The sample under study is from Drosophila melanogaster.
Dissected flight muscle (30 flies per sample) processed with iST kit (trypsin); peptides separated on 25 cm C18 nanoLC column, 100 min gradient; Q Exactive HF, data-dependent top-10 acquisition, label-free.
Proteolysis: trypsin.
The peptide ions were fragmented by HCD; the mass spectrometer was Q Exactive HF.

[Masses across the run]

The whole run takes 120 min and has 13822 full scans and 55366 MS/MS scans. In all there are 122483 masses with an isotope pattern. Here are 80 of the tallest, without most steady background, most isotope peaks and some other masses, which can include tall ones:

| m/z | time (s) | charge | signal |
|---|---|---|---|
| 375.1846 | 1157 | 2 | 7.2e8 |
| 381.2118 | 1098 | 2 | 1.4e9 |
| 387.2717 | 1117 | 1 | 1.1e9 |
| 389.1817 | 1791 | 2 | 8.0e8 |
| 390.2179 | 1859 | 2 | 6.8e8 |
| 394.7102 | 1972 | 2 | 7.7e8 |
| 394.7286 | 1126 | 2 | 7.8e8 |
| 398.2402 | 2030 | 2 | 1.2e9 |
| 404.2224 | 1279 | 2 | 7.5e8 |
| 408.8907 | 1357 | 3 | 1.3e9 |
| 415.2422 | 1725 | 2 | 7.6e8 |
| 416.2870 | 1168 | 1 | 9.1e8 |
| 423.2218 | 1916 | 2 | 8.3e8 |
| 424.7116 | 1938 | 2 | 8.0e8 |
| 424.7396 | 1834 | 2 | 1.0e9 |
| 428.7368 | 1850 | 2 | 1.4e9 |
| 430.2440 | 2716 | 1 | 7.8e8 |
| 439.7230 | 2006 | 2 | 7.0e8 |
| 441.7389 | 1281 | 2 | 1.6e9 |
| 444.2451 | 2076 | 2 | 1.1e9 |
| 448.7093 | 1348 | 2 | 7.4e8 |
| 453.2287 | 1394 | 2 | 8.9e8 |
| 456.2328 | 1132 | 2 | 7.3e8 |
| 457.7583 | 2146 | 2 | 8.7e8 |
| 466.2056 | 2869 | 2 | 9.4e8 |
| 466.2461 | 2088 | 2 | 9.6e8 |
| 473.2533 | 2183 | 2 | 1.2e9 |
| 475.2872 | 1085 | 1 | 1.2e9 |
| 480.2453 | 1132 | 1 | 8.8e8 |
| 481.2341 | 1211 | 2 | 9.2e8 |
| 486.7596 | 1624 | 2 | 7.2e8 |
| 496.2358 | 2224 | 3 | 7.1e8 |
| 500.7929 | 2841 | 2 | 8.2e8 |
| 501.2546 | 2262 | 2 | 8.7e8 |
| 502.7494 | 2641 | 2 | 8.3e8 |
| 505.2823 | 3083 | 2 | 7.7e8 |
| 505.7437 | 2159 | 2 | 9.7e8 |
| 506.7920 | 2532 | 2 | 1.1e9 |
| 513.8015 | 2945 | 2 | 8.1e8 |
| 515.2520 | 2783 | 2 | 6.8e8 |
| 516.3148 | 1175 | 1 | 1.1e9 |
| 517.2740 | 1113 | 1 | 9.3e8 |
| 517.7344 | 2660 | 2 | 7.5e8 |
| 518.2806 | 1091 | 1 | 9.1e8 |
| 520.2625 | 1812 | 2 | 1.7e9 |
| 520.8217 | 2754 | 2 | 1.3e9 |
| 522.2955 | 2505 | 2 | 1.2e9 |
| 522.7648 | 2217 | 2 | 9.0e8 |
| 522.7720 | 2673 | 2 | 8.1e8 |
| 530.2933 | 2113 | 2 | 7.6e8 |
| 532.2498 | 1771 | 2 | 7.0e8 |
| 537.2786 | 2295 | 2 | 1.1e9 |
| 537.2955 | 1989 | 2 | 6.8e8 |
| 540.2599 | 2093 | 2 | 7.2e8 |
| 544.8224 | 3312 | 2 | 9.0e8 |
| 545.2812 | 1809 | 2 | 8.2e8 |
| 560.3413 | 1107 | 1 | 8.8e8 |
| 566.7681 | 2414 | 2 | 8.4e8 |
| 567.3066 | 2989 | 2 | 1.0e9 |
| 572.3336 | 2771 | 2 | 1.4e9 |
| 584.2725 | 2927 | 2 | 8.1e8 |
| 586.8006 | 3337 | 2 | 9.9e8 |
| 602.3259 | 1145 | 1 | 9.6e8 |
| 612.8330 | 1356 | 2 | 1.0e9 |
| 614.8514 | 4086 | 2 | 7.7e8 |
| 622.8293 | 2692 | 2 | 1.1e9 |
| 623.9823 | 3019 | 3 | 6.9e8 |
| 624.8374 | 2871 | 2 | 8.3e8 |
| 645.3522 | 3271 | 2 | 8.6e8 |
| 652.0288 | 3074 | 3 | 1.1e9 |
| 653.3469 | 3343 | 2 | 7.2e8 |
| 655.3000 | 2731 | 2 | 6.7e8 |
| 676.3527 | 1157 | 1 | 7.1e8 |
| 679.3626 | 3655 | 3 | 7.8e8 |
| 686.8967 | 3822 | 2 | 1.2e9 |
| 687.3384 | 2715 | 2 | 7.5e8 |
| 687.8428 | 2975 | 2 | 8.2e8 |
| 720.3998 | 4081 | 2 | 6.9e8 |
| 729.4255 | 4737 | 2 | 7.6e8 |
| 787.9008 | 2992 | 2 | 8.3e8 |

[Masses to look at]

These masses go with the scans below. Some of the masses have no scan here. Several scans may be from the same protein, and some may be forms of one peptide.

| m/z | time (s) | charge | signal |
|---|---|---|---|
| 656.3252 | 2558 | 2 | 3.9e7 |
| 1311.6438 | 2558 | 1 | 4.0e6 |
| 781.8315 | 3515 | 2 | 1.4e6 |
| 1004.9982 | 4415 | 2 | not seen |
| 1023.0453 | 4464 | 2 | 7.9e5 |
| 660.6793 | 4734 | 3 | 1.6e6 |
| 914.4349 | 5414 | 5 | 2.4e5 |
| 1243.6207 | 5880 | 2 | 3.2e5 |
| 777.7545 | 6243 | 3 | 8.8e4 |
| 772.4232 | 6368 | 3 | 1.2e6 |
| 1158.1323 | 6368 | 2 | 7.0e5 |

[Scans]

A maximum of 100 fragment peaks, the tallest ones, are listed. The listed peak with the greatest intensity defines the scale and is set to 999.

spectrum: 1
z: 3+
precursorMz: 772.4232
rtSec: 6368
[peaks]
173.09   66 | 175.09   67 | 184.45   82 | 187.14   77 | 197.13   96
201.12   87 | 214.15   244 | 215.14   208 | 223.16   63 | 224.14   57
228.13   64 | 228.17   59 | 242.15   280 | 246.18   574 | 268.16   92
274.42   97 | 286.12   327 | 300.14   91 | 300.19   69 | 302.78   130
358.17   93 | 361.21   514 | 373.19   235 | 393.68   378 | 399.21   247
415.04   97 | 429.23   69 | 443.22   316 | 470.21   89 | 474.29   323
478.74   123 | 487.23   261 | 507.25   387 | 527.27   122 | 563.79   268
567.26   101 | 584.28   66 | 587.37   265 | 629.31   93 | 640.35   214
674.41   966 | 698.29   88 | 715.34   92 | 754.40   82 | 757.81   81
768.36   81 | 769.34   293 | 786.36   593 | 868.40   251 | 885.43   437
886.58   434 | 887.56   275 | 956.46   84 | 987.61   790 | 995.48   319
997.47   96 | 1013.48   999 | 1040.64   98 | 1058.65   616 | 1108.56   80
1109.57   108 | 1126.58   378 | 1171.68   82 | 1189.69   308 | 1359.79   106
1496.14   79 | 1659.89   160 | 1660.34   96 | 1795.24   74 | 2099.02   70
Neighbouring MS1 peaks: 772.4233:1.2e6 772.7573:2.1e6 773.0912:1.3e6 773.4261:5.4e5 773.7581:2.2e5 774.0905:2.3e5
Top hit: QLMNPMAVAGLMATLVSLLDVK
How sure: almost certain, 99%
Source protein: 26S proteasome non-ATPase regulatory subunit 2 (Rpn1, Q9VW54)
Annotated peaks:
internal AT	173.09
internal TL-28	187.14
internal TL-18	197.13
internal SL	201.12
a2	214.15
internal TL	215.14
b2-18	224.14
internal VAG	228.13
y2-18	228.17
b2	242.15
y2	246.18
internal PMA	300.14
internal LVS	300.19
y3	361.21
b3	373.19
internal PMAV	399.21
internal SLLD	429.23
b4-17	470.21
y4	474.29
b4	487.23
internal PMAVAG	527.27
b5-17	567.26
b5	584.28
y5	587.37
y6	674.41
b6-17	698.29
b6	715.34
b7-18	768.36
b7-17	769.34
b7	786.36
b8-17	868.40
b8	885.43
b9	956.46
y9	987.61
b10-18	995.48
b10	1013.48
y10-18	1040.64
y10	1058.65
b11-18	1108.56
b11-17	1109.57
b11	1126.58
y11-18	1171.68
y11	1189.69
y13	1359.79

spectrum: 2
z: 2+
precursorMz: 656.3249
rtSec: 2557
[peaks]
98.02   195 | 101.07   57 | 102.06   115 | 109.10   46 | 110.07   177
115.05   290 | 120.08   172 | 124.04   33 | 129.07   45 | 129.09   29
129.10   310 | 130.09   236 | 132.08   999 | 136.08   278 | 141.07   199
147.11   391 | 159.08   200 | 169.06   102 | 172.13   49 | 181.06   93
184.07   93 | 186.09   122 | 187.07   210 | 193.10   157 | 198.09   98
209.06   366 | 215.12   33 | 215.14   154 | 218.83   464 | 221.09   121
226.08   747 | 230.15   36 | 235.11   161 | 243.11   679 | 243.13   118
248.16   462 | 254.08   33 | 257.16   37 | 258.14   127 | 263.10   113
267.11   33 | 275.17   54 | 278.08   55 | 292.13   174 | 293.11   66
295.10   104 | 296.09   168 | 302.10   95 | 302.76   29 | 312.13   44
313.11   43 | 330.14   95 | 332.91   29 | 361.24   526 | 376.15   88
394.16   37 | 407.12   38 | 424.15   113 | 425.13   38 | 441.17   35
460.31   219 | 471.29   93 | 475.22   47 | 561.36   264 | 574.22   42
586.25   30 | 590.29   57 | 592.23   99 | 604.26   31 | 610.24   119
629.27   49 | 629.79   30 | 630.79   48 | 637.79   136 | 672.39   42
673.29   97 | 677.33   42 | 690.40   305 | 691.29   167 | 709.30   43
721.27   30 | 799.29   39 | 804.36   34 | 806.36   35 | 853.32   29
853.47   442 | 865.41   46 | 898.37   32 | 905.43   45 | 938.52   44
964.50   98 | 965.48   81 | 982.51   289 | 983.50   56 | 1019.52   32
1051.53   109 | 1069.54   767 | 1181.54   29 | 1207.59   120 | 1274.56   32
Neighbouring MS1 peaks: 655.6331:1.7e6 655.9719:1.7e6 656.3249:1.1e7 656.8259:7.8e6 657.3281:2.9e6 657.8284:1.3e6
Top hit: NQSEYETVLTK
How sure: almost certain, 99%
Source protein: V-type proton ATPase subunit E (Vha26, P54611)
Annotated peaks:
immonium Q	101.07
immonium E	102.06
y1-18	129.10
y1-17	130.09
immonium Y	136.08
y1	147.11
a2	215.12
internal LT	215.14
b2-17	226.08
y2-18	230.15
b2	243.11
y2	248.16
b3-18	312.13
b3-17	313.11
b3	330.14
y3	361.24
internal YET-18	376.15
internal YET	394.16
b4-18	441.17
y4	460.31
y5	561.36
y10-18^2	590.29
y6-18	672.39
y6	690.40
y7	853.47
y8-18	964.50
y8-17	965.48
y8	982.51
y9-18	1051.53
y9	1069.54

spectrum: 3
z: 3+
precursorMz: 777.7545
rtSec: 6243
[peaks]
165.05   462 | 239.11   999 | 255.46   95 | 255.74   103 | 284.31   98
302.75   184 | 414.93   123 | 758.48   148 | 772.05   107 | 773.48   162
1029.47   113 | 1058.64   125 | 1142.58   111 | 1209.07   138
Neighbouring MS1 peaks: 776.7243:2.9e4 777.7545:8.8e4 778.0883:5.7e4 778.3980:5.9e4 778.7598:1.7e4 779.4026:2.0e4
Top hit: QLM[Oxidation]NPMAVAGLMATLVSLLDVK
How sure: less likely, 25%
Also possible: QLMNPM[Oxidation]AVAGLMATLVSLLDVK - less likely, 25%; QLMNPMAVAGLM[Oxidation]ATLVSLLDVK - less likely, 10%
Source protein: 26S proteasome non-ATPase regulatory subunit 2 (Rpn1, Q9VW54), if the peptide is right
Annotated peaks (top candidate):
y7	773.48
b10	1029.47
y10	1058.64
b11	1142.58

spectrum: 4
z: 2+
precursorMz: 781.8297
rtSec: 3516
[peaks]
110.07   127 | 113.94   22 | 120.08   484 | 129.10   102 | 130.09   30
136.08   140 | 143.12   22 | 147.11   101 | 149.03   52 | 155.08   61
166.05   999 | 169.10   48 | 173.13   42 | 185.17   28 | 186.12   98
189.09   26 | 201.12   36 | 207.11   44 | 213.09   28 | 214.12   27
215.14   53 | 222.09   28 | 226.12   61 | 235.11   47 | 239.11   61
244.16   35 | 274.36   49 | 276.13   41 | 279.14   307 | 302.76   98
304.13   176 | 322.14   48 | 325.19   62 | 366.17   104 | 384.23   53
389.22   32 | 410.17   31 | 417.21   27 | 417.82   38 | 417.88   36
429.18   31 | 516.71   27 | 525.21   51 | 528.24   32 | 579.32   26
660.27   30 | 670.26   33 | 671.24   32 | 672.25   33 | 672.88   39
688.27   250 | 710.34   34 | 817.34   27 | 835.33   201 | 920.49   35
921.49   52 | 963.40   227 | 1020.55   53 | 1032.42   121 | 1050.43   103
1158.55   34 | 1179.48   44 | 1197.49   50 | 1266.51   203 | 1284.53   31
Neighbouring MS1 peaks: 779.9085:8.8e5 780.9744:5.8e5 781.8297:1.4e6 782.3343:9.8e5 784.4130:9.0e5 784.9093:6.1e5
Top hit: THGNDYFQSFSIM[Oxidation]
How sure: almost certain, 99%
Source protein: NADH-ubiquinone oxidoreductase chain 4L (mt:ND4L, P18934)
Annotated peaks:
immonium H	110.07
immonium F	120.08
immonium Y	136.08
y1	166.05
internal SI-28	173.13
internal SI	201.12
internal SF-28	207.11
y2-64	215.14
internal SF	235.11
b2	239.11
internal FQ	276.13
y2	279.14
internal SFS-18	304.13
internal SFS	322.14
y3	366.17
b4	410.17
b9-18^2	516.71
b5	525.21
a6	660.27
b6-18	670.26
b6-17	671.24
b6	688.27
b7	835.33
b8	963.40
b9-18	1032.42
b9	1050.43
b10-18	1179.48
b10	1197.49
b11-18	1266.51
b11	1284.53

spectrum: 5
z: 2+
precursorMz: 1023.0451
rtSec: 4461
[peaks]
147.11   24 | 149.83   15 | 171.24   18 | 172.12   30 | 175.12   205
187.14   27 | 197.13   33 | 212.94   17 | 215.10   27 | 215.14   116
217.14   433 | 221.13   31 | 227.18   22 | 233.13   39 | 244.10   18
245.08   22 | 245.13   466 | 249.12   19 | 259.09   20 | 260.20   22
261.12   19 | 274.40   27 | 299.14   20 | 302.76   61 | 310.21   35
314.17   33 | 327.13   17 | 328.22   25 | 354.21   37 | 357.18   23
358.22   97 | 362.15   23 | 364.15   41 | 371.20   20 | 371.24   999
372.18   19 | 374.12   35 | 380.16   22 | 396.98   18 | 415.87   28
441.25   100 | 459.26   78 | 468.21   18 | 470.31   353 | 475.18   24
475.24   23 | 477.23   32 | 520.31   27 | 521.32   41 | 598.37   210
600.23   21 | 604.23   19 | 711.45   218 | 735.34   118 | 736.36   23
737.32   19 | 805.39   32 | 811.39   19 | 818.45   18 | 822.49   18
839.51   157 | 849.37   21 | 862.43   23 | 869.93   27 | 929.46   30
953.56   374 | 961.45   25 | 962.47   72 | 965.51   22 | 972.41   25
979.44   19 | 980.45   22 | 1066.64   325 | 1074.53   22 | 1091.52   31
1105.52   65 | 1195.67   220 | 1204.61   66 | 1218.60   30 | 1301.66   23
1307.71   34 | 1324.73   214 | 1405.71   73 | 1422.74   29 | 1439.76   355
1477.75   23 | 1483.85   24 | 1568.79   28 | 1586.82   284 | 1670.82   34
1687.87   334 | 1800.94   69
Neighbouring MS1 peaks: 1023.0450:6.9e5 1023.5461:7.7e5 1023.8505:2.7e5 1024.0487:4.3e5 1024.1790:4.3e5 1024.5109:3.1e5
Top hit: MLITFDEELNQLQVPVR
How sure: almost certain, 99%
Source protein: 26S proteasome non-ATPase regulatory subunit 2 (Rpn1, Q9VW54)
Annotated peaks:
y1	175.12
internal IT-28	187.14
internal VP	197.13
internal IT	215.14
a2	217.14
internal TF-28	221.13
internal LI	227.18
internal DE	245.08
b2	245.13
internal TF	249.12
internal EE	259.09
internal LIT-18	310.21
internal LIT	328.22
y3-17	354.21
internal ELN	357.18
b3	358.22
internal TFD	364.15
y3	371.24
b4-18	441.25
b4	459.26
y4	470.31
y5	598.37
y6	711.45
y7-17	822.49
y7	839.51
y8	953.56
b8	979.44
b8+i	980.45
y9	1066.64
b9-18	1074.53
y10	1195.67
y11-17	1307.71
y11	1324.73
y12-17	1422.74
y12	1439.76
y13	1586.82
y14	1687.87
y15	1800.94

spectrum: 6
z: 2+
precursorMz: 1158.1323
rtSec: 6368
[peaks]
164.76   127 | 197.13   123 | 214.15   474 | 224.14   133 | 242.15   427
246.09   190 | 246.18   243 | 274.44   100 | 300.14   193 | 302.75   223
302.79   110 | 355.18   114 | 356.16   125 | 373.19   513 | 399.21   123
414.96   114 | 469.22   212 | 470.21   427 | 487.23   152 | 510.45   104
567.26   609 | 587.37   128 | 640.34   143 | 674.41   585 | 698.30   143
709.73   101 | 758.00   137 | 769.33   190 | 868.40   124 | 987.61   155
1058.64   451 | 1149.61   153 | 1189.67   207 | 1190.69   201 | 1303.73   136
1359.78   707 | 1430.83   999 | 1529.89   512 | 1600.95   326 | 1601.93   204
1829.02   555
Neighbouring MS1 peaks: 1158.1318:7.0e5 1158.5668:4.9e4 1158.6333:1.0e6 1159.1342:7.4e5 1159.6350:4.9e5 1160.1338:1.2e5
Same neutral mass as scan 1, in a different charge state and at about the same time. The peaks in common include that scan's b3, b4, y2, y5, y6, y9, y10 and y13.
Top hit: QLMNPMAVAGLMATLVSLLDVK
How sure: almost certain, 99%
Source protein: 26S proteasome non-ATPase regulatory subunit 2 (Rpn1, Q9VW54)
Annotated peaks:
a2	214.15
b2-18	224.14
b2	242.15
internal MN	246.09
y2	246.18
internal PMA	300.14
b3-18	355.18
b3-17	356.16
b3	373.19
internal PMAV	399.21
b4-18	469.22
b4-17	470.21
b4	487.23
b5-17	567.26
y5	587.37
y6	674.41
b6-17	698.30
b7-17	769.33
b8-17	868.40
y9	987.61
y10	1058.64
precursor-17^2	1149.61
y13	1359.78
y14	1430.83
y15	1529.89
y16	1600.95
y18	1829.02

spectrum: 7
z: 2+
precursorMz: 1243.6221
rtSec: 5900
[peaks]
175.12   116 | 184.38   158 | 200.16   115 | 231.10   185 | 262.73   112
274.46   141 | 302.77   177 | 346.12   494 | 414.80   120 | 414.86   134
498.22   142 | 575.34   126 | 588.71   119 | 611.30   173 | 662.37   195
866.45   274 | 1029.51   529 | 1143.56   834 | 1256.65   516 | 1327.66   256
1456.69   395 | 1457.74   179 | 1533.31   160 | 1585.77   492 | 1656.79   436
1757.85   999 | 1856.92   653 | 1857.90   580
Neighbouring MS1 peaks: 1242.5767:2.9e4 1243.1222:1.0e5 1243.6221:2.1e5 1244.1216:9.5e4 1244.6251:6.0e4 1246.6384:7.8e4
Top hit: no confident match

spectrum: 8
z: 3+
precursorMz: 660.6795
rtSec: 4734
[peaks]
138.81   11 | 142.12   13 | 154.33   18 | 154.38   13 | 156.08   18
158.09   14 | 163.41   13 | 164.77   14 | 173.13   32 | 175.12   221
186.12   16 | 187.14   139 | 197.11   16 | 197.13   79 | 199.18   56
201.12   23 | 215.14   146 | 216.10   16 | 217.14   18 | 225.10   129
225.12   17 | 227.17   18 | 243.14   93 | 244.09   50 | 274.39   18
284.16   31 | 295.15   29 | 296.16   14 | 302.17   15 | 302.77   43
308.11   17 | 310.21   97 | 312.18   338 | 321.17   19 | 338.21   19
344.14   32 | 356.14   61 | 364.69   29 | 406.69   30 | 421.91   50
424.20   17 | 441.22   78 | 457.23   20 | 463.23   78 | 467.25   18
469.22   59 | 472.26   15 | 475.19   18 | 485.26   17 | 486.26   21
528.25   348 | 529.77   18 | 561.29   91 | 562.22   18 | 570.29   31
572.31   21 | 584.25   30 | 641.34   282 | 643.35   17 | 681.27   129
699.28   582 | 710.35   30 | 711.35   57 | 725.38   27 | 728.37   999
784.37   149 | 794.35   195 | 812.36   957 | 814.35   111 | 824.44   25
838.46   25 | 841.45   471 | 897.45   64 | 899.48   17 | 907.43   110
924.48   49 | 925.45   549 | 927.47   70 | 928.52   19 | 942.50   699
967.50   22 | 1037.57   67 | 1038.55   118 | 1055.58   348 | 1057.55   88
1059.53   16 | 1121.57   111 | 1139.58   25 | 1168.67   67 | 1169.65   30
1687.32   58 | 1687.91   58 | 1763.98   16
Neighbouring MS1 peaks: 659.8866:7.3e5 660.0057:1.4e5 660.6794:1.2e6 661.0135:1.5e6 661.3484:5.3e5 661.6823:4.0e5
Top hit: HSMIDDILLTLSLSEHR
How sure: almost certain, 99%
Source protein: Uncharacterized protein, isoform A (Dmel\CG3164, Q8IPV3)
Annotated peaks:
y1-17	158.09
internal LS-28	173.13
y1	175.12
internal LT-28	187.14
a2	197.11
internal LT-18	197.13
internal IL-28	199.18
internal LS	201.12
internal LT	215.14
b2	225.10
internal IL	227.17
y2-17	295.15
y2	312.18
y5^2	321.17
internal IDD	344.14
b3	356.14
y6^2	364.69
b7^2	406.69
y3-17	424.20
y3	441.22
internal IDDI	457.23
b8^2	463.23
b4	469.22
internal MIDD	475.19
y4	528.25
b10-18^2	561.29
b10^2	570.29
b5	584.25
y5	641.34
b6-18	681.27
b6	699.28
y6-18	710.35
y6-17	711.35
y6	728.37
a7	784.37
b7-18	794.35
b7	812.36
y7	841.45
a8	897.45
b8-18	907.43
b8	925.45
y8	942.50
y9-18	1037.57
y9	1055.58
b10-18	1121.57
b10	1139.58
y10	1168.67

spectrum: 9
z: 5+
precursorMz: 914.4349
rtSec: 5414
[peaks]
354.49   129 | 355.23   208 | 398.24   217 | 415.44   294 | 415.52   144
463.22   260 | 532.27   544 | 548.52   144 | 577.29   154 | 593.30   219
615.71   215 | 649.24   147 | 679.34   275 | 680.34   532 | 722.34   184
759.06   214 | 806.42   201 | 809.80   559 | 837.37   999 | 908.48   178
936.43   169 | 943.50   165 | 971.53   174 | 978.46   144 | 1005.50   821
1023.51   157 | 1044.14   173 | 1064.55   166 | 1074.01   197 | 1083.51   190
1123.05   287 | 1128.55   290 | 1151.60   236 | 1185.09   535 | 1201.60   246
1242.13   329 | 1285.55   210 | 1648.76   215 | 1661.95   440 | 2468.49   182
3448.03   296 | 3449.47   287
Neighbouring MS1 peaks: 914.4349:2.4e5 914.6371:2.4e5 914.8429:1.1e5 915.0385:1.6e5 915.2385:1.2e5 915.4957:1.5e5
Top hit: QIIPYN[Deamidated]MEHNAEADAC[Carbamidomethyl]DLLIEIDHLHLLSDFVDESAYPR
How sure: less likely, 20%
Also possible: QIIPYNMEHN[Deamidated]AEADAC[Carbamidomethyl]DLLIEIDHLHLLSDFVDESAYPR - less likely, 20%; QIIPYNMEHNAEADAC[Carbamidomethyl]DLLIEIDHLHLLSDFVDESAYPR as its M+1 isotope - less likely, 15%
Source protein: 26S proteasome non-ATPase regulatory subunit 2 (Rpn1, Q9VW54), if the peptide is right
Annotated peaks (top candidate):
b3	355.23
internal LSDF	463.22
y5	593.30
y6	722.34
y7	837.37
y8	936.43
y9	1083.51
y19^2	1128.55
y20^2	1185.09
y11	1285.55

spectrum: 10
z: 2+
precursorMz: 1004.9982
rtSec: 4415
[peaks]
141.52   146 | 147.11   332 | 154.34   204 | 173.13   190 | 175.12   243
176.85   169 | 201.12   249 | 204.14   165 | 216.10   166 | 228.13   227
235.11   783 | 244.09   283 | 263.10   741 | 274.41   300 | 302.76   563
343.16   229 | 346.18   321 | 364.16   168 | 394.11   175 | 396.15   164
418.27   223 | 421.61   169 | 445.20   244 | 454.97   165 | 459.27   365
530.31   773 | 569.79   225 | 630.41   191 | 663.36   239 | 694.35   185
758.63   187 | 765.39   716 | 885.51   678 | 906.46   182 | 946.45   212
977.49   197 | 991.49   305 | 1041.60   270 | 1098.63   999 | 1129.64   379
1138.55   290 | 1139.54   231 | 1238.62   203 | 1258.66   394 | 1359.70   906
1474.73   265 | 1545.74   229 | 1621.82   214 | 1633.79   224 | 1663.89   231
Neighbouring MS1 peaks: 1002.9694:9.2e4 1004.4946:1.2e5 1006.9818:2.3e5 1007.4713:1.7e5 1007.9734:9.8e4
Top hit: DFLSADTC[Carbamidomethyl]GGVELLALNGR as its M+1 isotope
How sure: almost certain, 99%
Source protein: V-type proton ATPase subunit E (Vha26, P54611)
Annotated peaks:
internal LS-28	173.13
y1	175.12
internal LS	201.12
internal LN	228.13
a2	235.11
b2	263.10
internal GGVE	343.16
y3	346.18
b4-18	445.20
y4	459.27
y5	530.31
y8	885.51
y10	1041.60
y11	1098.63
y12	1258.66
y13	1359.70
y14	1474.73

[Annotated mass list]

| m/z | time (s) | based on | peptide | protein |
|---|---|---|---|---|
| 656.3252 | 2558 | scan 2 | NQSEYETVLTK | Vha26 |
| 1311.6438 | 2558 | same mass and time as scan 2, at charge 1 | NQSEYETVLTK | Vha26 |
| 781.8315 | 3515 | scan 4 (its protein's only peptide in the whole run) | THGNDYFQSFSIM[Oxidation] | mt:ND4L (rests on one peptide) |
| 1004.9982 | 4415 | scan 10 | DFLSADTC[Carbamidomethyl]GGVELLALNGR as its M+1 isotope | Vha26 |
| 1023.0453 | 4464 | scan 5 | MLITFDEELNQLQVPVR | Rpn1 |
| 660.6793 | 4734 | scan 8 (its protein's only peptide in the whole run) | HSMIDDILLTLSLSEHR | Uncharacterized protein, isoform A (Q8IPV3) (rests on one peptide) |
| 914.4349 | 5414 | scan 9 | QIIPYN[Deamidated]MEHNAEADAC[Carbamidomethyl]DLLIEIDHLHLLSDFVDESAYPR (only a guess) | Rpn1, if the peptide is right |
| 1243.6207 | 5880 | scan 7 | not assigned | - |
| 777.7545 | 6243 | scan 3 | QLM[Oxidation]NPMAVAGLMATLVSLLDVK (only a guess) | Rpn1, if the peptide is right |
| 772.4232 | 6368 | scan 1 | QLMNPMAVAGLMATLVSLLDVK | Rpn1 |
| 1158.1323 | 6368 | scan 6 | QLMNPMAVAGLMATLVSLLDVK | Rpn1 |

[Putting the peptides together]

- Scans 1, 5 and 6: 2 peptides of 26S proteasome non-ATPase regulatory subunit 2 (Rpn1, Q9VW54). These scans cover residues 797-818 and 840-856 of its 919 residues. Scans 3 and 9 may belong here too.
- Scans 2 and 10: 2 peptides of V-type proton ATPase subunit E (Vha26, P54611). These scans cover residues 108-118 and 171-189 of its 226 residues.